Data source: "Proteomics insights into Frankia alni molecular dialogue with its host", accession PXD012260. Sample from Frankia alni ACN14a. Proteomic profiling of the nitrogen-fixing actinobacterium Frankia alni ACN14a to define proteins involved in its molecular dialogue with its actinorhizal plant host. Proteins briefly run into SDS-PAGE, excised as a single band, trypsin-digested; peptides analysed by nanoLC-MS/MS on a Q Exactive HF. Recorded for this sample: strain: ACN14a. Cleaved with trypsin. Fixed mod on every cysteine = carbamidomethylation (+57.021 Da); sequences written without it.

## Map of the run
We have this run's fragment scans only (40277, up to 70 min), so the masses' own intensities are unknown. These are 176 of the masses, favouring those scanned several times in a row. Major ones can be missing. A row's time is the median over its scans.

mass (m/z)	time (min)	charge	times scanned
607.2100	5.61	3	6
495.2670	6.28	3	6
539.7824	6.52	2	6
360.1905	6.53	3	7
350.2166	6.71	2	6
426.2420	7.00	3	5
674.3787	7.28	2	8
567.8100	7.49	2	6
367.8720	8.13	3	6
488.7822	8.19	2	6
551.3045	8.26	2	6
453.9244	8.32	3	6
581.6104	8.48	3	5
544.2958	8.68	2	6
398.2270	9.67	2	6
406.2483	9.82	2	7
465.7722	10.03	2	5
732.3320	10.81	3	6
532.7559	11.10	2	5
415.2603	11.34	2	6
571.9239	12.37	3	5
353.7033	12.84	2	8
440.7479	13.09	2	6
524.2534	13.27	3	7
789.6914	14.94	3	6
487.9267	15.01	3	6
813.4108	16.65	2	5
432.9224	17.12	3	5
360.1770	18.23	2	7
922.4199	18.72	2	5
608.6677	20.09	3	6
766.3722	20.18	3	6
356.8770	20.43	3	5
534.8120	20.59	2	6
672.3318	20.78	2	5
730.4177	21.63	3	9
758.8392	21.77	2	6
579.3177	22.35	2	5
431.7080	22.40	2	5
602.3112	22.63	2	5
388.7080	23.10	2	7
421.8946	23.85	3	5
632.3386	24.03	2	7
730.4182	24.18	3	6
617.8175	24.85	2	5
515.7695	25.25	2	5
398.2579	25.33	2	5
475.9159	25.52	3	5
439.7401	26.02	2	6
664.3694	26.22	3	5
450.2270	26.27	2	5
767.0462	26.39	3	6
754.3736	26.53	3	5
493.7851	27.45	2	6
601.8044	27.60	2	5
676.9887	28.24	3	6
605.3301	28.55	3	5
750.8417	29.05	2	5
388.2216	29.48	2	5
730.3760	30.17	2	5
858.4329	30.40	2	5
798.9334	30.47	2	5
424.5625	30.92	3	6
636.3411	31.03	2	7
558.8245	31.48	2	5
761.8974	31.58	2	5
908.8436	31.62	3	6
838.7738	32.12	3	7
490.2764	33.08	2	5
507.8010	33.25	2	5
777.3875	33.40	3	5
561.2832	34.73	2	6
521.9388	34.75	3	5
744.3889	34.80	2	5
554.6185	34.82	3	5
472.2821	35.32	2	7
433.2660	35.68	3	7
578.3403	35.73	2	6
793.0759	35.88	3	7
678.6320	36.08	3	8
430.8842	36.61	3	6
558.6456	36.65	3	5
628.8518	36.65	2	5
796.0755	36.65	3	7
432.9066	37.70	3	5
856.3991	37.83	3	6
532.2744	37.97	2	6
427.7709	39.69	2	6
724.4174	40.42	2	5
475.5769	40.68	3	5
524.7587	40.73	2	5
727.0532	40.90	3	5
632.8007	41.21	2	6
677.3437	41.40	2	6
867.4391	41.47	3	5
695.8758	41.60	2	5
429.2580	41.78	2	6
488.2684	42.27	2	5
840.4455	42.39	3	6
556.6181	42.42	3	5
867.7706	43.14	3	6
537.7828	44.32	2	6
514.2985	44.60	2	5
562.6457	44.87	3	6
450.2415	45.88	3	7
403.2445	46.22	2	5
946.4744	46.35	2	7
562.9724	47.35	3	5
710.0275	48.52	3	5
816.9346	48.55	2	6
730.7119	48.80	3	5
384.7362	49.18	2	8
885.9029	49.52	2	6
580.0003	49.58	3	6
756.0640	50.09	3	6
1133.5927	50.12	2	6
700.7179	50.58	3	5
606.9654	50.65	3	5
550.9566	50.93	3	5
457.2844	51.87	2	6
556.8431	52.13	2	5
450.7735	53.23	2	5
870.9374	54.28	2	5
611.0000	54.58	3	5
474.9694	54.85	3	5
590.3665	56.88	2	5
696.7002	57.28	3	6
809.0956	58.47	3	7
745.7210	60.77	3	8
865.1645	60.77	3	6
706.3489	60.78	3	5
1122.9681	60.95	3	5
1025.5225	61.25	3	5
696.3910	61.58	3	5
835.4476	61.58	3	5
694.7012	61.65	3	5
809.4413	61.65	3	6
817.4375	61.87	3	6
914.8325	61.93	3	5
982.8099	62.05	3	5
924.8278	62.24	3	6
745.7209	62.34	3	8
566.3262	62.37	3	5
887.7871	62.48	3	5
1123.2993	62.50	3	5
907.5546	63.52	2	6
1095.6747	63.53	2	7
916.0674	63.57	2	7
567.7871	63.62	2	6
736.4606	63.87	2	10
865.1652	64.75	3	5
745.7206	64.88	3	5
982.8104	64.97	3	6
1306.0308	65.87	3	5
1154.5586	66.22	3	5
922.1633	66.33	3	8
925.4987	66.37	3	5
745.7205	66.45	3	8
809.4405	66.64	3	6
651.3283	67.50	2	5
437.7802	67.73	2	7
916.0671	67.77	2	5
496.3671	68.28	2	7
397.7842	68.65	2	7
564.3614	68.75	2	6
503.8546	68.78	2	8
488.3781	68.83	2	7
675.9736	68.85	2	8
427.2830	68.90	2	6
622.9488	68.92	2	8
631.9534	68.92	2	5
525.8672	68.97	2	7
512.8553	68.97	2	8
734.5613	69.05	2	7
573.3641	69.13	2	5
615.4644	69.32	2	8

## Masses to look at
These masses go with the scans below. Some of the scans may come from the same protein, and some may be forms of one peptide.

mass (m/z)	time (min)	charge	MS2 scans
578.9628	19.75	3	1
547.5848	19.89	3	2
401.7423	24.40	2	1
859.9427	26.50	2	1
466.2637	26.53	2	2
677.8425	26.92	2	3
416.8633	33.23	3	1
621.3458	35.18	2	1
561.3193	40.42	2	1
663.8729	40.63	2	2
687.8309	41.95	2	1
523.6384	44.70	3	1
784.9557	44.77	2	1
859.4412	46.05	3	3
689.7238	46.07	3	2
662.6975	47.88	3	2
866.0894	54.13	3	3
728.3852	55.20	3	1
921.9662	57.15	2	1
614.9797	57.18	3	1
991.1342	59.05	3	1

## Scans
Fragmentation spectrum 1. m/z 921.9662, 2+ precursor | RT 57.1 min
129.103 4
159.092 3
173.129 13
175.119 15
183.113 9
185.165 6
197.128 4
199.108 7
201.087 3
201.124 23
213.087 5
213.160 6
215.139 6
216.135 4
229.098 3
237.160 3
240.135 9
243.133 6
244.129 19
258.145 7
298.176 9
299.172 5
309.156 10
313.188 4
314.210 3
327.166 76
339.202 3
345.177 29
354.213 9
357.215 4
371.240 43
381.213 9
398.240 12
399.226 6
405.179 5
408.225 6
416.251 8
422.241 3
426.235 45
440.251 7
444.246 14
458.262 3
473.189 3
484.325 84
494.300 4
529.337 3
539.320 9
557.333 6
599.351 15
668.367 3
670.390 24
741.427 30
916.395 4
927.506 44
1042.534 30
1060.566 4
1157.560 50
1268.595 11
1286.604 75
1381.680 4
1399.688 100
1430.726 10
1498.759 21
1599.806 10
Fragment assignments: 159.092 -> immonium W; 173.129 -> internal-VT-28; 175.119 -> y1; 183.113 -> internal-VT-18; 185.165 -> internal-VL-28; 197.128 -> internal-PV; 201.124 -> internal-VT; 213.160 -> internal-VL; 215.139 -> internal-LE-28; 216.135 -> a3; 240.135 -> internal-GVT-18; 243.133 -> internal-LE; 244.129 -> b3; 258.145 -> internal-GVT; 314.210 -> internal-TVL; 327.166 -> b4-18; 345.177 -> b4; 354.213 -> y3-17; 357.215 -> internal-GVTV; 371.240 -> y3; 416.251 -> a5; 426.235 -> b5-18; 444.246 -> b5; 473.189 -> internal-LEDD; 484.325 -> y4; 529.337 -> a6; 539.320 -> b6-18; 557.333 -> b6; 599.351 -> y5; 668.367 -> b7-18; 670.390 -> y6; 741.427 -> y7; 927.506 -> y8; 1042.534 -> y9; 1157.560 -> y10; 1268.595 -> y11-18; 1286.604 -> y11; 1381.680 -> y12-18; 1399.688 -> y12; 1498.759 -> y13; 1599.806 -> y14
Top candidate: SGVTVLEDDWAADLPVR 99%
Source protein: 3-oxoacyl-[acyl-carrier-protein] synthase 1 (Beta-ketoacyl-ACP synthase 1) (KAS 1) (fabF, Q0RJL7)

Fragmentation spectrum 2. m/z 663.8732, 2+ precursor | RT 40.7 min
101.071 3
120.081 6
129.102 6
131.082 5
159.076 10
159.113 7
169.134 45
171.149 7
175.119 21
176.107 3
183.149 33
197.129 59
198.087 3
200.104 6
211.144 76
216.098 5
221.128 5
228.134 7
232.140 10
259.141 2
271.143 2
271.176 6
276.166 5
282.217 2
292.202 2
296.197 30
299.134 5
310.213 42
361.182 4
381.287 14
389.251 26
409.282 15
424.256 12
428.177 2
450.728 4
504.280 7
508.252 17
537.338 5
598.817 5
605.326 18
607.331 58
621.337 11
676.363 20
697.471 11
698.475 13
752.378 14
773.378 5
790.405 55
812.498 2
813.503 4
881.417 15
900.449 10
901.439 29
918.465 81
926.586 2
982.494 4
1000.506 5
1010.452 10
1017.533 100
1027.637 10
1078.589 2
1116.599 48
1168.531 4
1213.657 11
Fragment assignments: 101.071 -> immonium Q; 169.134 -> internal-PV-28; 175.119 -> y1; 183.149 -> a2; 197.129 -> internal-PV; 211.144 -> b2; 228.134 -> internal-VQ; 259.141 -> y2-17; 276.166 -> y2; 282.217 -> a3; 292.202 -> b3-18; 296.197 -> internal-PVV; 310.213 -> b3; 381.287 -> a4; 389.251 -> y3; 409.282 -> b4; 424.256 -> internal-PVVQ; 450.728 -> y8-18^2+; 504.280 -> y4; 537.338 -> b5; 598.817 -> y11-17^2+; 605.326 -> y5; 607.331 -> y11^2+; 676.363 -> y6; 773.378 -> y7-17; 790.405 -> y7; 900.449 -> y8-18; 901.439 -> y8-17; 918.465 -> y8; 1000.506 -> y9-17; 1017.533 -> y9; 1116.599 -> y10; 1213.657 -> y11
Top candidate: LPVVQNATDLTR 99%
Source protein: Peptidyl-prolyl cis-trans isomerase (ppiC, Q0RLT1)

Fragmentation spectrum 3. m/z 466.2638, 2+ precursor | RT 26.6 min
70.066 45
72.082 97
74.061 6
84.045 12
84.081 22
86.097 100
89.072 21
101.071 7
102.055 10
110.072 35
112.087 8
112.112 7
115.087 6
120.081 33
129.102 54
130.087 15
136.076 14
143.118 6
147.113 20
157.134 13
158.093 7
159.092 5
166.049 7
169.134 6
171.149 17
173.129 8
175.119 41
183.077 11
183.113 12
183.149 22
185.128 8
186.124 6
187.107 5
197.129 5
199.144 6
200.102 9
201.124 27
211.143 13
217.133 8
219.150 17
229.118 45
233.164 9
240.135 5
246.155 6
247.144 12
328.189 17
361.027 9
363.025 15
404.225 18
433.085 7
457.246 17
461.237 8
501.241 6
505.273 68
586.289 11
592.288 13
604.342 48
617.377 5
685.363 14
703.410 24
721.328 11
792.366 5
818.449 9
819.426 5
Fragment assignments: 72.082 -> immonium V; 74.061 -> immonium T; 86.097 -> immonium L/I; 112.087 -> immonium R-17; 158.093 -> y1-17; 171.149 -> internal-VV-28; 175.119 -> y1; 199.144 -> internal-VV; 201.124 -> a2; 229.118 -> b2; 246.155 -> y2; 328.189 -> b3; 404.225 -> y4; 505.273 -> y5; 604.342 -> y6; 703.410 -> y7
Top candidate: LDVVTGTAR 99%
Source protein: 3-oxoacyl-[acyl-carrier-protein] synthase 1 (Beta-ketoacyl-ACP synthase 1) (KAS 1) (fabF, Q0RJL7)

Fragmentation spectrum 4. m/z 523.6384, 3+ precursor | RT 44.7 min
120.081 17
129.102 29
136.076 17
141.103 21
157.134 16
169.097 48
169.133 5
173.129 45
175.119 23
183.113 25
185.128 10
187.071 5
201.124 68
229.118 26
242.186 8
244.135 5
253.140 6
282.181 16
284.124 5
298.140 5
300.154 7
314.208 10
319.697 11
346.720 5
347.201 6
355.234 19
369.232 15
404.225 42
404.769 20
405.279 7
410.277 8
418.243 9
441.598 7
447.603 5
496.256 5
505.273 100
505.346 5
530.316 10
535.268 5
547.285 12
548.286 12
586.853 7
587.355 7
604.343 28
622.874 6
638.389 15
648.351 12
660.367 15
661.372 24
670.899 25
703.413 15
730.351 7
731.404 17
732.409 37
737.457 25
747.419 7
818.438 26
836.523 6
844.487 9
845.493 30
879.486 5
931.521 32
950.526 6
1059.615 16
Relative to scan 3, the neutral mass is about 637.38 Da heavier. Recurring here: scan 3's b2, y1, y4, y5, y6 and y7.
Fragment assignments: 141.103 -> internal-PA-28; 157.134 -> internal-AI-28; 169.097 -> internal-PA; 175.119 -> y1; 185.128 -> internal-AI; 201.124 -> a2; 229.118 -> b2; 242.186 -> internal-IK; 244.135 -> y5-18^2+; 253.140 -> y5^2+; 282.181 -> internal-PAI; 284.124 -> internal-DPA; 319.697 -> b6^2+; 347.201 -> y3; 404.225 -> y4; 410.277 -> internal-PAIK; 447.603 -> y13^3+; 505.273 -> y5; 530.316 -> y10^2+; 586.853 -> y11^2+; 587.355 -> y11^2+ iso1; 604.343 -> y6; 638.389 -> b6; 670.899 -> y13^2+; 703.413 -> y7; 818.438 -> y8; 931.521 -> y9; 1059.615 -> y10
Top candidate: LDPAIKLDVVTGTAR 99%
Source protein: 3-oxoacyl-[acyl-carrier-protein] synthase 1 (Beta-ketoacyl-ACP synthase 1) (KAS 1) (fabF, Q0RJL7)

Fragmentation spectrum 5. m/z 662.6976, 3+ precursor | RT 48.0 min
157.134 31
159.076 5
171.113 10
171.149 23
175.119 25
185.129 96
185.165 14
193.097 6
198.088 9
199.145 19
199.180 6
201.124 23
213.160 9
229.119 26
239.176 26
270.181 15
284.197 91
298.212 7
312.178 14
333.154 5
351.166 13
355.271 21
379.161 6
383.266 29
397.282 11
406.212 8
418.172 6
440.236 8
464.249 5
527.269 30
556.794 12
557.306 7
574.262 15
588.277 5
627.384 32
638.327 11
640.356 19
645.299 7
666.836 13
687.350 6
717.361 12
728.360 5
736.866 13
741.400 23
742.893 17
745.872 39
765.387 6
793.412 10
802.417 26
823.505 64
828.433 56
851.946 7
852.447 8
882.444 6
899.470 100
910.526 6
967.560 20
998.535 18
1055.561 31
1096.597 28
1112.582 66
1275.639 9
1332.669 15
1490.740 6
Fragment assignments: 157.134 -> a2; 159.076 -> internal-GT; 171.113 -> internal-AV; 171.149 -> internal-VV-28; 175.119 -> y1; 185.129 -> b2; 185.165 -> internal-VI-28; 199.145 -> internal-VV; 201.124 -> internal-LS; 213.160 -> internal-VI; 270.181 -> internal-AVV; 284.197 -> b3; 312.178 -> y2; 355.271 -> a4; 379.161 -> internal-GTGY; 383.266 -> b4; 406.212 -> y7-17^2+; 440.236 -> y3; 527.269 -> y4; 556.794 -> y11^2+; 638.327 -> y12^2+; 640.356 -> y5; 666.836 -> y13^2+; 717.361 -> y14^2+; 736.866 -> y15-18^2+; 741.400 -> y6; 745.872 -> y15^2+; 793.412 -> y16-18^2+; 802.417 -> y16^2+; 828.433 -> y7; 851.946 -> y17^2+; 852.447 -> y17^2+ iso1; 882.444 -> y8-17; 899.470 -> y8; 998.535 -> y9; 1055.561 -> y10; 1112.582 -> y11; 1275.639 -> y12; 1332.669 -> y13; 1490.740 -> y15
Top candidate: LAVVIGTGYGGVASTLSQHR 99%
Source protein: 3-oxoacyl-[acyl-carrier-protein] synthase 1 (Beta-ketoacyl-ACP synthase 1) (KAS 1) (fabF, Q0RJL7)
Further peaks fit a co-eluting peptide: VEEGSPVPELLR [z=2] - 229.119 -> b2; 627.384 -> y5; 823.505 -> y7; 967.560 -> y9; 1096.597 -> y10

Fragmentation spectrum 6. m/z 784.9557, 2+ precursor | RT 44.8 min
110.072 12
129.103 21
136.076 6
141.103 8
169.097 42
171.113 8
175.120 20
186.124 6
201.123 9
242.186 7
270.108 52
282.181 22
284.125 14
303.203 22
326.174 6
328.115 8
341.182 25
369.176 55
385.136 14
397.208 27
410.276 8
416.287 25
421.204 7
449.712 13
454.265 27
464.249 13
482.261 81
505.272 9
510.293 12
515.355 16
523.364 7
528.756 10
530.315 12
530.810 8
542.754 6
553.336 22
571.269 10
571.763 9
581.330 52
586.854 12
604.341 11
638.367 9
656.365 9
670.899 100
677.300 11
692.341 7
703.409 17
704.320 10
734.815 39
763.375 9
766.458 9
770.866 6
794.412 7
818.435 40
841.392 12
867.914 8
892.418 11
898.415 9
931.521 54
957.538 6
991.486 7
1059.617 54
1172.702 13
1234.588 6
The same neutral mass as scan 4, at another charge and at about the same time. Shared peaks include scan 4's y6, y7, y8, y9, y10, y10^2+, y11^2+ and y13^2+.
Fragment assignments: 175.120 -> y1; 201.123 -> a2; 282.181 -> internal-PAI; 284.125 -> internal-DPA; 326.174 -> b3; 397.208 -> b4; 410.276 -> internal-PAIK; 505.272 -> y5; 510.293 -> b5; 523.364 -> internal-PAIKL; 530.315 -> y10^2+; 586.854 -> y11^2+; 604.341 -> y6; 670.899 -> y13^2+; 703.409 -> y7; 818.435 -> y8; 931.521 -> y9; 1059.617 -> y10; 1172.702 -> y11
Top candidate: LDPAIKLDVVTGTAR 99%
Source protein: 3-oxoacyl-[acyl-carrier-protein] synthase 1 (Beta-ketoacyl-ACP synthase 1) (KAS 1) (fabF, Q0RJL7)

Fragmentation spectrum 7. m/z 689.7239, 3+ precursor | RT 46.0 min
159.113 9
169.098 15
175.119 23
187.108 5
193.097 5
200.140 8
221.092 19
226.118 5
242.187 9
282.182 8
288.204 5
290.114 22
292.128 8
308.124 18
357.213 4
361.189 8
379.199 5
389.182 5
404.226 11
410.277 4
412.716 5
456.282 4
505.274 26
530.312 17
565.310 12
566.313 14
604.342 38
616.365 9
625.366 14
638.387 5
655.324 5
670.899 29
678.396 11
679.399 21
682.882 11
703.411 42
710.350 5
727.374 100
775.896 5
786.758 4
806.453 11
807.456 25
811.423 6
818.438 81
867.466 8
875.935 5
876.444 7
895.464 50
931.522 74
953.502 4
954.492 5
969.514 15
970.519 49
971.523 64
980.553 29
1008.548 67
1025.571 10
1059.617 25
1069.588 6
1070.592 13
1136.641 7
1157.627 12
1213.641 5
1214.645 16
Against scan 6, the neutral mass is about 498.25 Da heavier. Recurring here: scan 6's y5, y6, y7, y8, y9, y10, y10^2+ and y13^2+. Moved by the same mass: scan 6's b4 to 895.464 (b8 here), b5 to 1008.548 (b9 here).
Fragment assignments: 169.098 -> internal-PA; 175.119 -> y1; 200.140 -> a2; 242.187 -> internal-IK; 282.182 -> internal-PAI; 357.213 -> internal-KLD; 404.226 -> y4; 410.277 -> internal-PAIK; 412.716 -> b7^2+; 456.282 -> internal-KLDV; 505.274 -> y5; 530.312 -> y10^2+; 604.342 -> y6; 616.365 -> b11-18^2+; 625.366 -> b11^2+; 638.387 -> internal-PAIKLD; 670.899 -> y13^2+; 682.882 -> b12^2+; 703.411 -> y7; 710.350 -> b6-17; 727.374 -> b6; 818.438 -> y8; 867.466 -> a8; 895.464 -> b8; 931.522 -> y9; 980.553 -> a9; 1008.548 -> b9; 1059.617 -> y10; 1136.641 -> b10
Top candidate: NLDRLDPAIKLDVVTGTAR 99%
Source protein: 3-oxoacyl-[acyl-carrier-protein] synthase 1 (Beta-ketoacyl-ACP synthase 1) (KAS 1) (fabF, Q0RJL7)
Further peaks fit a co-eluting peptide: YGSVYQINYLR [z=2] - 221.092 -> b2; 288.204 -> y2; 308.124 -> b3; 565.310 -> y4; 678.396 -> y5; 806.453 -> y6; 969.514 -> y7

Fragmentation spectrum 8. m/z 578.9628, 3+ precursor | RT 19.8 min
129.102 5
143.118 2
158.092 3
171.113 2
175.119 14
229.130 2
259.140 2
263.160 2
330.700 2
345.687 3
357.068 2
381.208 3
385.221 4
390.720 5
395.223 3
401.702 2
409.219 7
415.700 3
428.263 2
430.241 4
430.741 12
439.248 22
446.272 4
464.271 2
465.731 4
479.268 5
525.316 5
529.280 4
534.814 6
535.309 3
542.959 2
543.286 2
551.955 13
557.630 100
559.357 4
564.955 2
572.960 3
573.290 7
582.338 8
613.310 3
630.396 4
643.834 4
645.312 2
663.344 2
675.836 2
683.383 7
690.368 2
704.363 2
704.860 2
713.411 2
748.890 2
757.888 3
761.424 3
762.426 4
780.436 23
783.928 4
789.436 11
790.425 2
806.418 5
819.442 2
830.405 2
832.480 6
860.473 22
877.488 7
Fragment assignments: 158.092 -> y1-17; 175.119 -> y1; 229.130 -> y2-17; 385.221 -> b3; 415.700 -> b6^2+; 428.263 -> y4-18; 446.272 -> y4; 557.630 -> p-64^3+; 559.357 -> y5; 572.960 -> p-18^3+; 573.290 -> p-17^3+; 630.396 -> y6; 643.834 -> y11-64^2+; 645.312 -> b10^2+; 675.836 -> y11^2+; 830.405 -> b6
Top candidate: RLDRCEQM(ox)AIVTAR 90%
Source protein: 3-oxoacyl-[acyl-carrier-protein] synthase 1 (Beta-ketoacyl-ACP synthase 1) (KAS 1) (fabF, Q0RJL7)

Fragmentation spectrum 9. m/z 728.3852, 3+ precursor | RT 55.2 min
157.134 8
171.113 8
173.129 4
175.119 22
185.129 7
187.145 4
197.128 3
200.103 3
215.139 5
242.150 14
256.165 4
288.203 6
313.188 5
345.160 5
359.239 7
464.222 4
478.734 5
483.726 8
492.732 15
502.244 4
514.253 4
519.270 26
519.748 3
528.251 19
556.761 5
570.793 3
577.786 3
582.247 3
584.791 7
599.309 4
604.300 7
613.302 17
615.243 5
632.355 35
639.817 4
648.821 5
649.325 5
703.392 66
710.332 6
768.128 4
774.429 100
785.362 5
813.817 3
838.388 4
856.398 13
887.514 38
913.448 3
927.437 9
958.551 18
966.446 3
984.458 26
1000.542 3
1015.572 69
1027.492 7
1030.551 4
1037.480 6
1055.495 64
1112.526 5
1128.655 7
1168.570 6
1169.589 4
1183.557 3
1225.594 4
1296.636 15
Fragment assignments: 157.134 -> internal-AI-28; 171.113 -> internal-LG; 175.119 -> y1; 185.129 -> internal-AI; 187.145 -> internal-TL-28; 197.128 -> internal-TL-18; 200.103 -> internal-GAA; 215.139 -> internal-TL; 242.150 -> internal-LGA; 256.165 -> internal-AIA; 288.203 -> y2; 313.188 -> internal-LGAA; 345.160 -> internal-AIC; 359.239 -> y3; 464.222 -> b10^2+; 483.726 -> b11-18^2+; 492.732 -> b11^2+; 502.244 -> y4-17; 519.270 -> y4; 528.251 -> b12^2+; 584.791 -> b13^2+; 604.300 -> b14-18^2+; 613.302 -> b14^2+; 632.355 -> y5; 639.817 -> b15-18^2+; 648.821 -> b15^2+; 649.325 -> b15^2+ iso1; 703.392 -> y6; 710.332 -> b7-18; 774.429 -> y7; 785.362 -> b8; 838.388 -> b9-18; 856.398 -> b9; 887.514 -> y8; 927.437 -> b10; 958.551 -> y9; 966.446 -> b11-18; 984.458 -> b11; 1015.572 -> y10; 1037.480 -> b12-18; 1055.495 -> b12; 1128.655 -> y11; 1168.570 -> b13; 1225.594 -> b14; 1296.636 -> b15
Top candidate: SMTGHTLGAAGAIGAIAAICALR 99%
Source protein: 3-oxoacyl-[acyl-carrier-protein] synthase 1 (Beta-ketoacyl-ACP synthase 1) (KAS 1) (fabF, Q0RJL7)

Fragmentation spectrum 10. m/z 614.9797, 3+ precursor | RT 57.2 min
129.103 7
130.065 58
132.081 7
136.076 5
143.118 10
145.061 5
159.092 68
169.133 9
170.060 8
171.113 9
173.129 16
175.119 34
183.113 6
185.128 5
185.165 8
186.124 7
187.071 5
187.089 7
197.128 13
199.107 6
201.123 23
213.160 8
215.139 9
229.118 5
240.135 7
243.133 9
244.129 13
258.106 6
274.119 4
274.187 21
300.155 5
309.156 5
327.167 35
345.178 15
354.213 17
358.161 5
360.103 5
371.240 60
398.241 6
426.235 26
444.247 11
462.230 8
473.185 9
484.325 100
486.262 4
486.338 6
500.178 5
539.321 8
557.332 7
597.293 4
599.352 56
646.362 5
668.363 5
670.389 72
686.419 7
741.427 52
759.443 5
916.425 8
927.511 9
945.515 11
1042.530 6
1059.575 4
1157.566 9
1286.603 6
The same neutral mass as scan 1, at another charge and at about the same time. Recurring here: scan 1's y4, y5, y6, y7, y8, y9, y10 and y11.
Fragment assignments: 145.061 -> b2; 159.092 -> immonium W; 169.133 -> internal-PV-28; 173.129 -> internal-VT-28; 175.119 -> y1; 183.113 -> internal-VT-18; 185.165 -> internal-VL-28; 186.124 -> y3^2+; 187.071 -> internal-AD; 197.128 -> internal-PV; 201.123 -> internal-VT; 213.160 -> internal-VL; 215.139 -> internal-LE-28; 229.118 -> internal-DL; 243.133 -> internal-LE; 244.129 -> b3; 274.187 -> y2; 300.155 -> internal-ADL; 327.167 -> b4-18; 345.178 -> b4; 354.213 -> y3-17; 358.161 -> internal-LED; 360.103 -> internal-EDD; 371.240 -> y3; 426.235 -> b5-18; 444.247 -> b5; 473.185 -> internal-LEDD; 484.325 -> y4; 539.321 -> b6-18; 557.332 -> b6; 599.352 -> y5; 668.363 -> b7-18; 670.389 -> y6; 741.427 -> y7; 916.425 -> b9; 927.511 -> y8; 1042.530 -> y9; 1157.566 -> y10; 1286.603 -> y11
Top candidate: SGVTVLEDDWAADLPVR 99%
Source protein: 3-oxoacyl-[acyl-carrier-protein] synthase 1 (Beta-ketoacyl-ACP synthase 1) (KAS 1) (fabF, Q0RJL7)

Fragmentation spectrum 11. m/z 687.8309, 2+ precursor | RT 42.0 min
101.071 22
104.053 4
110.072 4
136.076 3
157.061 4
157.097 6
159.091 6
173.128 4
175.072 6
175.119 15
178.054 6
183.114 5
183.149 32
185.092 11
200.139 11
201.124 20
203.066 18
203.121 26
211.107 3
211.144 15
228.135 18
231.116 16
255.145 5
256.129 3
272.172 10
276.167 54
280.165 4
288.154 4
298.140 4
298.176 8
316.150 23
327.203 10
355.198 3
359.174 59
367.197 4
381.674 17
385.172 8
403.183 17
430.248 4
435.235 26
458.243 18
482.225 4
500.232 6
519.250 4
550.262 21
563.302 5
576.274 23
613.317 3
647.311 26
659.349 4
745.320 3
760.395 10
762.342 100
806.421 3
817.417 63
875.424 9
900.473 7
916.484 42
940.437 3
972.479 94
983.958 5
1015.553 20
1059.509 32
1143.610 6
Fragment assignments: 136.076 -> immonium Y; 157.097 -> internal-SP-28; 173.128 -> internal-IS-28; 175.072 -> a2; 175.119 -> y1; 183.114 -> internal-IS-18; 183.149 -> internal-PI-28; 185.092 -> internal-SP; 201.124 -> internal-IS; 203.066 -> b2; 211.144 -> internal-PI; 255.145 -> y2-17; 272.172 -> y2; 280.165 -> internal-ISP-18; 288.154 -> a3; 298.140 -> b3-18; 298.176 -> internal-ISP; 316.150 -> b3; 381.674 -> y6^2+; 385.172 -> b4-18; 403.183 -> b4; 435.235 -> y3; 482.225 -> b5-18; 500.232 -> b5; 550.262 -> y4; 613.317 -> b6; 745.320 -> y6-17; 762.342 -> y6; 875.424 -> y7; 972.479 -> y8; 1059.509 -> y9
Top candidate: SDISPIPDDYPR 99%
Source protein: Conserved protein glyoxalase and dihydroxybiphenyl dioxygenase domain (FRAAL1590, Q0RQD0)
Further peaks fit a co-eluting peptide: MVQVVGLAGAGDTR [z=2] - 231.116 -> b2; 276.167 -> y2; 359.174 -> b3; 458.243 -> b4; 519.250 -> y5; 576.274 -> y6; 647.311 -> y7; 760.395 -> y8; 817.417 -> y9; 916.484 -> y10; 1015.553 -> y11; 1143.610 -> y12

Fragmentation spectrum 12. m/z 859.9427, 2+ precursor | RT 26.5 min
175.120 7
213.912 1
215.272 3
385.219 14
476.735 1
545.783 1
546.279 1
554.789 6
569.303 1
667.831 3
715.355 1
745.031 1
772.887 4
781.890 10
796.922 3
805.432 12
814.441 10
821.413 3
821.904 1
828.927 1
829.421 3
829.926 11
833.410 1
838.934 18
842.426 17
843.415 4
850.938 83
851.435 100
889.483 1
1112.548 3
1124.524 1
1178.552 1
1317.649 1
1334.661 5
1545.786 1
Relative to scan 8, this peptide measures about 16.00 Da lighter. The peaks in common include scan 8's b3 and y1. Moved by the same mass, divided by the ion's charge: scan 8's y11^2+ to 667.831.
Fragment assignments: 175.120 -> y1; 385.219 -> b3; 667.831 -> y11^2+; 772.887 -> b13^2+; 781.890 -> y13^2+; 850.938 -> p-18^2+; 851.435 -> p-17^2+; 889.483 -> y8; 1178.552 -> y10; 1317.649 -> y11-17; 1334.661 -> y11
Top candidate: RLDRCEQMAIVTAR 90%
Source protein: 3-oxoacyl-[acyl-carrier-protein] synthase 1 (Beta-ketoacyl-ACP synthase 1) (KAS 1) (fabF, Q0RJL7)

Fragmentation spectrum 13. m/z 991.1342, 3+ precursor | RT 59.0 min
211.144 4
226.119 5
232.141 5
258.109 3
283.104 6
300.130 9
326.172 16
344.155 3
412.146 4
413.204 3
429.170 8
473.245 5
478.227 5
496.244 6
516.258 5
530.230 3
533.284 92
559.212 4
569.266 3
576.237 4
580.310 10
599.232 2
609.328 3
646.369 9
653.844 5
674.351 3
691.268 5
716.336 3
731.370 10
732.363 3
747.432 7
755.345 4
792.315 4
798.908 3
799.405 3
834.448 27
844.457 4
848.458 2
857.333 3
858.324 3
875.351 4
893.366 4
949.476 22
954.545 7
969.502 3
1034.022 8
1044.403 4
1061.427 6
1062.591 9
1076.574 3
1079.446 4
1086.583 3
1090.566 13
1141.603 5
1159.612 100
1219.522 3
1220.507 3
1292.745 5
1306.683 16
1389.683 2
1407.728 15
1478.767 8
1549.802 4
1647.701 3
Fragment assignments: 211.144 -> internal-PL; 232.141 -> y2; 258.109 -> internal-QE; 283.104 -> b3-17; 300.130 -> b3; 326.172 -> internal-PLD; 344.155 -> internal-GTGQ; 412.146 -> b4-17; 413.204 -> internal-PLDS; 429.170 -> b4; 516.258 -> y5-17; 533.284 -> y5; 559.212 -> b5-17; 576.237 -> b5; 580.310 -> y11^2+; 646.369 -> y6; 653.844 -> y12^2+; 691.268 -> b6; 731.370 -> y14-17^2+; 792.315 -> b7; 834.448 -> y8; 875.351 -> b8-18; 893.366 -> b8; 949.476 -> y9; 1061.427 -> b9-18; 1079.446 -> b9; 1141.603 -> y11-18; 1159.612 -> y11; 1306.683 -> y12; 1407.728 -> y13; 1478.767 -> y14; 1549.802 -> y15; 1647.701 -> b16-18
Top candidate: NGQEFDTTWGTGQAATFPLDSTIPGFGR 99%
Source protein: Peptidyl-prolyl cis-trans isomerase (ppiC, Q0RLT1)

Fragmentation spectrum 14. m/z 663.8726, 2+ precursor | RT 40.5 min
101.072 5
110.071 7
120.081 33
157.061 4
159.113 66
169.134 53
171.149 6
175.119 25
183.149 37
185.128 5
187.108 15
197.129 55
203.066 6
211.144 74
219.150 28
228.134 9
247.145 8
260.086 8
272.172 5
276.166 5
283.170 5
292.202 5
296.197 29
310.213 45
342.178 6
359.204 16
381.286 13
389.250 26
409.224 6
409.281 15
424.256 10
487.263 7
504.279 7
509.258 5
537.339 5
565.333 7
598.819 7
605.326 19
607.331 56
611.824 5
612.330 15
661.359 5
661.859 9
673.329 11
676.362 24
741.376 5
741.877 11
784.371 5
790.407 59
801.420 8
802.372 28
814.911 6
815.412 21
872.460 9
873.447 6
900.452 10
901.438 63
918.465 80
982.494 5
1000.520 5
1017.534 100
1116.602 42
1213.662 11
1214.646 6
The same precursor as scan 2 and at about the same time. Recurring here: that scan's y5, y6, y7, y8, y9, y10, y11 and y11^2+.
Fragment assignments: 101.072 -> immonium Q; 169.134 -> internal-PV-28; 175.119 -> y1; 183.149 -> a2; 197.129 -> internal-PV; 211.144 -> b2; 228.134 -> internal-VQ; 276.166 -> y2; 292.202 -> b3-18; 296.197 -> internal-PVV; 310.213 -> b3; 342.178 -> internal-VQN; 381.286 -> a4; 389.250 -> y3; 409.281 -> b4; 424.256 -> internal-PVVQ; 504.279 -> y4; 537.339 -> b5; 598.819 -> y11-17^2+; 605.326 -> y5; 607.331 -> y11^2+; 676.362 -> y6; 790.407 -> y7; 900.452 -> y8-18; 901.438 -> y8-17; 918.465 -> y8; 1017.534 -> y9; 1116.602 -> y10; 1213.662 -> y11
Top candidate: LPVVQNATDLTR 99%
Source protein: Peptidyl-prolyl cis-trans isomerase (ppiC, Q0RLT1)
Further peaks fit a co-eluting peptide: SDGLFQHM(ox)LAASNLQPSR [z=3] - 203.066 -> b2; 260.086 -> b3; 359.204 -> y3; 487.263 -> y4; 801.420 -> y7; 872.460 -> y8

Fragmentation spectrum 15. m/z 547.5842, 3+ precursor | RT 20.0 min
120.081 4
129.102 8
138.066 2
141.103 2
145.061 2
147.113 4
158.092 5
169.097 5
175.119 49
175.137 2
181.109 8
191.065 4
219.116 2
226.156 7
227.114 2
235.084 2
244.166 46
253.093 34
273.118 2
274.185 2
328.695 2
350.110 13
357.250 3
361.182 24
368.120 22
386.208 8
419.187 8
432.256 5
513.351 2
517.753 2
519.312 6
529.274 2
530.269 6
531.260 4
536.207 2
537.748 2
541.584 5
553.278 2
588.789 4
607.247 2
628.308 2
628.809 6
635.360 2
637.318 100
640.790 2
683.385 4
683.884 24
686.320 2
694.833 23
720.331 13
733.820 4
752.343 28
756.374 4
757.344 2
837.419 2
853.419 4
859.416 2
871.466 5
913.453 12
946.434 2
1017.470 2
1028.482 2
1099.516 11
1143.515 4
Fragment assignments: 120.081 -> immonium F; 141.103 -> internal-PA-28; 158.092 -> y1-17; 169.097 -> internal-PA; 175.119 -> y1; 235.084 -> b2-18; 253.093 -> b2; 273.118 -> y2-17; 350.110 -> b3-18; 361.182 -> y3; 368.120 -> b3; 517.753 -> y9^2+; 536.207 -> b5; 541.584 -> p-18^3+; 553.278 -> y10^2+; 588.789 -> y11^2+; 607.247 -> b6; 628.308 -> y12-18^2+; 628.809 -> y12-17^2+; 637.318 -> y12^2+; 640.790 -> b12^2+; 686.320 -> y13-17^2+; 694.833 -> y13^2+; 720.331 -> y6; 733.820 -> b14^2+; 752.343 -> y14^2+; 859.416 -> y7-17; 946.434 -> y8-17; 1017.470 -> y9-17
Top candidate: HDDPAAASRPFDADR 99%
Source protein: 3-oxoacyl-[acyl-carrier-protein] synthase 1 (Beta-ketoacyl-ACP synthase 1) (KAS 1) (fabF, Q0RJL7)

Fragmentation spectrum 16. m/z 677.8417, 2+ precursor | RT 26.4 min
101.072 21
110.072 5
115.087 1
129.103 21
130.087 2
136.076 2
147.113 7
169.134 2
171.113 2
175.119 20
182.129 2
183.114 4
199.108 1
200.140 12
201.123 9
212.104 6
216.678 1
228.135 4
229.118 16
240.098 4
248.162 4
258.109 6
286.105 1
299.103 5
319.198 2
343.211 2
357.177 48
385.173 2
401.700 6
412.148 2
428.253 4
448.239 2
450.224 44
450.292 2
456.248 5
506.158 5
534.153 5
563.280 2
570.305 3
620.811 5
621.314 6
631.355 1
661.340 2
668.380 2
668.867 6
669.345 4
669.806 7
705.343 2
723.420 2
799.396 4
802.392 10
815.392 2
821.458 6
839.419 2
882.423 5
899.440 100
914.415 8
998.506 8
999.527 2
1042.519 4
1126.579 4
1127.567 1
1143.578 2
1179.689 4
Fragment assignments: 101.072 -> immonium Q; 175.119 -> y1; 200.140 -> internal-QV-28; 201.123 -> a2; 228.135 -> internal-QV; 229.118 -> b2; 240.098 -> internal-EQ-18; 258.109 -> internal-EQ; 357.177 -> b3; 401.700 -> y7^2+; 428.253 -> a4; 448.239 -> y4; 450.224 -> y8^2+; 456.248 -> b4; 705.343 -> y6; 802.392 -> y7; 882.423 -> y8-17; 899.440 -> y8; 998.506 -> y9; 1126.579 -> y10
Top candidate: VEQVPPQEMAAR 99%
Source protein: Conserved protein glyoxalase and dihydroxybiphenyl dioxygenase domain (FRAAL1590, Q0RQD0)

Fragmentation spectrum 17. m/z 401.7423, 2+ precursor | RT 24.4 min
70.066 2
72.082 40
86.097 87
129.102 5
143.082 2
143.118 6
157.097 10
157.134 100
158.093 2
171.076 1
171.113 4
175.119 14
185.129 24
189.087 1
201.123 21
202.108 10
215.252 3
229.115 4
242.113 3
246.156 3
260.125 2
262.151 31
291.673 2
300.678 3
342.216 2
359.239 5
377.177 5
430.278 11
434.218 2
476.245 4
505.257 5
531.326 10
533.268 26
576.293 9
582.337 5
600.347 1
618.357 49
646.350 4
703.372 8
Fragment assignments: 86.097 -> immonium L/I; 157.134 -> a2; 158.093 -> y1-17; 171.076 -> internal-ST-18; 175.119 -> y1; 185.129 -> b2; 189.087 -> internal-ST; 201.123 -> internal-IS; 242.113 -> internal-STA-18; 246.156 -> y2; 260.125 -> internal-STA; 300.678 -> y6-18^2+; 342.216 -> y3-17; 359.239 -> y3; 430.278 -> y4; 531.326 -> y5; 600.347 -> y6-18; 618.357 -> y6
Top candidate: AISTALAR 99%
Source protein: 3-oxoacyl-[acyl-carrier-protein] synthase 1 (Beta-ketoacyl-ACP synthase 1) (KAS 1) (fabF, Q0RJL7)

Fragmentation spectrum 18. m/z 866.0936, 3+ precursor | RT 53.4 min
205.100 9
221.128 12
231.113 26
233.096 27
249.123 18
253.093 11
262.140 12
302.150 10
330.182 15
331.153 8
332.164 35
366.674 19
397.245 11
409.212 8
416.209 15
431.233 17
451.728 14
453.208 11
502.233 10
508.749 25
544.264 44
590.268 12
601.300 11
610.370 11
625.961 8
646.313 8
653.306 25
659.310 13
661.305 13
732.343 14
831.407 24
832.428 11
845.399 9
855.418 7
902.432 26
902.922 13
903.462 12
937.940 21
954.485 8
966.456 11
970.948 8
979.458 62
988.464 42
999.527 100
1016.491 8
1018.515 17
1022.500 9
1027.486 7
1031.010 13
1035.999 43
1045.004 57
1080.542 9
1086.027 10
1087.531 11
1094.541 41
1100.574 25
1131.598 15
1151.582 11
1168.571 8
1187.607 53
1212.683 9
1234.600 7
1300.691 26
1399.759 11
Fragment assignments: 221.128 -> internal-FT-28; 231.113 -> internal-FT-18; 249.123 -> internal-FT; 253.093 -> b2; 262.140 -> y3; 331.153 -> b6^2+; 366.674 -> b7^2+; 409.212 -> y4; 416.209 -> b8^2+; 451.728 -> b9^2+; 453.208 -> b4; 508.749 -> b10^2+; 544.264 -> b11^2+; 590.268 -> b5; 646.313 -> b13^2+; 661.305 -> b6; 732.343 -> b7; 831.407 -> b8; 845.399 -> b17^2+; 937.940 -> b19^2+; 979.458 -> b20-18^2+; 988.464 -> b20^2+; 1016.491 -> b10; 1035.999 -> b21-18^2+; 1045.004 -> b21^2+; 1086.027 -> b22-17^2+; 1087.531 -> b11; 1094.541 -> b22^2+; 1234.600 -> b12
Top candidate: HDTVHAAVANAFGFGGHNATLVFTAA 99%
Source protein: 3-oxoacyl-[acyl-carrier-protein] synthase 1 (Beta-ketoacyl-ACP synthase 1) (KAS 1) (fabF, Q0RJL7)

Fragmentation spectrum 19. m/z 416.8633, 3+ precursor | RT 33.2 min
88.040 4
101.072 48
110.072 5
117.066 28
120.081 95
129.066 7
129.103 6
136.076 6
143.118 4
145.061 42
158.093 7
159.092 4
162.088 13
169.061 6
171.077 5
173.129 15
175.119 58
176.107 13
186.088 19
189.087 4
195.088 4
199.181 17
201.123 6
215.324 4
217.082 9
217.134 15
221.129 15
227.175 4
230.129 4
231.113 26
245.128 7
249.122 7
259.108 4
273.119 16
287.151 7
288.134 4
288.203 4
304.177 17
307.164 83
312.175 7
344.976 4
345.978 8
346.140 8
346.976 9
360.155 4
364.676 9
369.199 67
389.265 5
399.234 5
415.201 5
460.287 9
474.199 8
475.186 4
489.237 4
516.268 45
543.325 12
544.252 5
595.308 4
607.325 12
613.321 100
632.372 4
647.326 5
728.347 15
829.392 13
Fragment assignments: 88.040 -> immonium D; 101.072 -> immonium Q; 110.072 -> immonium H; 117.066 -> a2; 120.081 -> immonium F; 145.061 -> b2; 158.093 -> y1-17; 175.119 -> y1; 186.088 -> internal-GQ; 189.087 -> internal-TD-28; 195.088 -> internal-GH; 217.082 -> internal-TD; 221.129 -> internal-FT-28; 231.113 -> internal-FT-18; 245.128 -> a3; 249.122 -> internal-FT; 273.119 -> b3; 307.164 -> y5^2+; 312.175 -> y2; 360.155 -> internal-DPF; 364.676 -> y6^2+; 369.199 -> y3; 415.201 -> y7^2+; 516.268 -> y4; 544.252 -> y9-17^2+; 613.321 -> y5; 728.347 -> y6; 829.392 -> y7
Top candidate: SGQFTDPFGHR 99%
Source protein: Conserved protein glyoxalase and dihydroxybiphenyl dioxygenase domain (FRAAL1590, Q0RQD0)

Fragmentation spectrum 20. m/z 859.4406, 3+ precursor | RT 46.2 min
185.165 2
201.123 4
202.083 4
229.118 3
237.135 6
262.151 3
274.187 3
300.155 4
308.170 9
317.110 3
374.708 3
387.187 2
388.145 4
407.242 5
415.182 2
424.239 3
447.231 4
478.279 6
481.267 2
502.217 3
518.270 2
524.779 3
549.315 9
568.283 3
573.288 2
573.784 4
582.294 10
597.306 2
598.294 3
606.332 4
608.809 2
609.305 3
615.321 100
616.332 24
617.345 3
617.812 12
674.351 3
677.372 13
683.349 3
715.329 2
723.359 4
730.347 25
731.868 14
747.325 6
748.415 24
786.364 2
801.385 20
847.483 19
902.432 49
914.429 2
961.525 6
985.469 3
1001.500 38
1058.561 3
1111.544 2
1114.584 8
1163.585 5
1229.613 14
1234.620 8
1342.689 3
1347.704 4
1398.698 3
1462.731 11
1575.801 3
Fragment assignments: 201.123 -> internal-VT; 202.083 -> internal-NS; 229.118 -> internal-LD; 237.135 -> b2; 262.151 -> y2; 300.155 -> internal-DAL; 308.170 -> b3; 317.110 -> internal-NSD; 374.708 -> b9^2+; 387.187 -> internal-SDAL; 388.145 -> internal-NSDA; 407.242 -> b4; 415.182 -> internal-DALD; 424.239 -> b10^2+; 447.231 -> y4; 478.279 -> b5; 481.267 -> b11^2+; 518.270 -> y5; 524.779 -> b12^2+; 549.315 -> b6; 573.288 -> b13-18^2+; 573.784 -> b13-17^2+; 582.294 -> b13^2+; 597.306 -> y6-18; 598.294 -> y6-17; 606.332 -> b7; 608.809 -> b14-18^2+; 609.305 -> b14-17^2+; 615.321 -> y6; 617.812 -> b14^2+; 674.351 -> b15^2+; 677.372 -> b8; 723.359 -> b16-17^2+; 730.347 -> y7; 731.868 -> b16^2+; 748.415 -> b9; 801.385 -> y8; 847.483 -> b10; 902.432 -> y9; 961.525 -> b11; 1001.500 -> y10; 1114.584 -> y11; 1163.585 -> b13; 1229.613 -> y12; 1234.620 -> b14; 1342.689 -> y13; 1347.704 -> b15; 1462.731 -> b16; 1575.801 -> b17
Top candidate: VHAVAAGAAVNSDALDIVTADPAGQSR 99%
Source protein: 3-oxoacyl-[acyl-carrier-protein] synthase 1 (Beta-ketoacyl-ACP synthase 1) (KAS 1) (fabF, Q0RJL7)

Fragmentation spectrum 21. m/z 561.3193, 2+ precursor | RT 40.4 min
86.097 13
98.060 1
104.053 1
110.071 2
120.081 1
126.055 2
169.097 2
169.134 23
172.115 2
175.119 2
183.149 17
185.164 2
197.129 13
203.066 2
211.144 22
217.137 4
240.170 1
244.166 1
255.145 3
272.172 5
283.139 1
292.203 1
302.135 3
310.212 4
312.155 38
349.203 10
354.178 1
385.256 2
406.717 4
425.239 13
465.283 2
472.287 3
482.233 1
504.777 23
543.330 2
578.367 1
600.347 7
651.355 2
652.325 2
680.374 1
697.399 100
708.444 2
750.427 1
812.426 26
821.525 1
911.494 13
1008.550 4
Fragment assignments: 86.097 -> immonium L/I; 169.134 -> internal-PV-28; 175.119 -> y1; 183.149 -> a2; 197.129 -> internal-PV; 211.144 -> b2; 255.145 -> y2-17; 272.172 -> y2; 292.203 -> b3-18; 310.212 -> b3; 312.155 -> internal-PVD; 349.203 -> y7^2+; 385.256 -> y3; 406.717 -> y8^2+; 425.239 -> b4; 472.287 -> y4; 504.777 -> y10^2+; 543.330 -> y5; 600.347 -> y6; 680.374 -> y7-17; 697.399 -> y7; 812.426 -> y8; 911.494 -> y9; 1008.550 -> y10
Top candidate: LPVDPGASLPR 99%
Source protein: 3-oxoacyl-[acyl-carrier-protein] synthase 1 (Beta-ketoacyl-ACP synthase 1) (KAS 1) (fabF, Q0RJL7)

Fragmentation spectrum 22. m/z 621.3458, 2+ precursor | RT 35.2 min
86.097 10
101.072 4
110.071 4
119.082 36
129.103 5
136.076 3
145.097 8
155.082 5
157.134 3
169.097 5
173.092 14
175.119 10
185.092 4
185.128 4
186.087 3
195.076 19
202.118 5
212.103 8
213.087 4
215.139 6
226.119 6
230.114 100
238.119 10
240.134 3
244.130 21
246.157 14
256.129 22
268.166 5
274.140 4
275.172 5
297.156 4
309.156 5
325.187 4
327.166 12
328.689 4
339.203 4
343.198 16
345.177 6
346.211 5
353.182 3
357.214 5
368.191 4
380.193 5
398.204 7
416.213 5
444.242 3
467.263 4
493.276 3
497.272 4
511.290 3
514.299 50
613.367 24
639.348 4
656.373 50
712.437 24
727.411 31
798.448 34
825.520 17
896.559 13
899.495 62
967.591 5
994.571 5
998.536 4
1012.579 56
Fragment assignments: 86.097 -> immonium L/I; 101.072 -> immonium Q; 157.134 -> internal-LA-28; 169.097 -> internal-AP; 175.119 -> y1; 185.128 -> internal-LA; 202.118 -> a2; 212.103 -> b2-18; 213.087 -> b2-17; 215.139 -> internal-LT; 226.119 -> internal-TAA-18; 230.114 -> b2; 240.134 -> internal-AAP; 244.130 -> internal-TAA; 246.157 -> y2; 325.187 -> b3-18; 328.689 -> y6^2+; 343.198 -> b3; 357.214 -> internal-LTAA; 444.242 -> b4; 497.272 -> b5-18; 639.348 -> y6-17; 656.373 -> y6; 727.411 -> y7; 798.448 -> y8; 899.495 -> y9; 994.571 -> y10-18; 1012.579 -> y10
Top candidate: TQLTAAPLAEAR 99%
Source protein: 2,3-PDG dependent phosphoglycerate mutase (pgmB, Q0RER8)
Further peaks fit a co-eluting peptide: ATTAALVVPAAGAK [z=2] - 173.092 -> b2; 274.140 -> b3; 275.172 -> y3; 345.177 -> b4; 346.211 -> y4; 416.213 -> b5; 514.299 -> y6; 613.367 -> y7; 712.437 -> y8; 825.520 -> y9; 896.559 -> y10; 967.591 -> y11

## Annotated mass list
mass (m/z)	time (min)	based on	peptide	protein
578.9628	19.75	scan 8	RLDRCEQM(ox)AIVTAR	fabF
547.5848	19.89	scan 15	HDDPAAASRPFDADR	fabF
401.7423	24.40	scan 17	AISTALAR	fabF
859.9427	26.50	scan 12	RLDRCEQMAIVTAR	fabF
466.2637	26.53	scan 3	LDVVTGTAR	fabF
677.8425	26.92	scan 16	VEQVPPQEMAAR	Conserved protein glyoxalase and dihydroxybiphenyl dioxygenase domain (Q0RQD0)
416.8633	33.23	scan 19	SGQFTDPFGHR	Conserved protein glyoxalase and dihydroxybiphenyl dioxygenase domain (Q0RQD0)
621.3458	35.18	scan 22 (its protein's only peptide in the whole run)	TQLTAAPLAEAR	pgmB (rests on one peptide)
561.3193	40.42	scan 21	LPVDPGASLPR	fabF
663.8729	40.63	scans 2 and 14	LPVVQNATDLTR	ppiC
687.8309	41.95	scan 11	SDISPIPDDYPR	Conserved protein glyoxalase and dihydroxybiphenyl dioxygenase domain (Q0RQD0)
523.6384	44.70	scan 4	LDPAIKLDVVTGTAR	fabF
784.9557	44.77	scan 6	LDPAIKLDVVTGTAR	fabF
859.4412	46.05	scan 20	VHAVAAGAAVNSDALDIVTADPAGQSR	fabF
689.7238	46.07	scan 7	NLDRLDPAIKLDVVTGTAR	fabF
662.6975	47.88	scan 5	LAVVIGTGYGGVASTLSQHR	fabF
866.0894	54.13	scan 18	HDTVHAAVANAFGFGGHNATLVFTAA	fabF
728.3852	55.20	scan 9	SMTGHTLGAAGAIGAIAAICALR	fabF
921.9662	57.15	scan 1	SGVTVLEDDWAADLPVR	fabF
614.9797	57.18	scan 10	SGVTVLEDDWAADLPVR	fabF
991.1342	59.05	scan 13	NGQEFDTTWGTGQAATFPLDSTIPGFGR	ppiC

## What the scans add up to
- Scans 1, 3, 4, 5, 6, 7, 8, 9, 10, 12, 15, 17, 18, 20 and 21: 12 peptides of 3-oxoacyl-[acyl-carrier-protein] synthase 1 (Beta-ketoacyl-ACP synthase 1) (KAS 1) (fabF, Q0RJL7). These scans cover residues 20-36, 41-51, 56-69, 85-104, 197-211, 238-272, 316-338 and 347-391 of its 391 residues.
- Scans 2, 13 and 14: 2 peptides of Peptidyl-prolyl cis-trans isomerase (ppiC, Q0RLT1). These scans cover residues 65-76 and 121-148 of its 209 residues.
- Scans 11, 16 and 19: 3 peptides of Conserved protein glyoxalase and dihydroxybiphenyl dioxygenase domain (FRAAL1590, Q0RQD0). These scans cover residues 2-13, 119-129 and 136-147 of its 154 residues.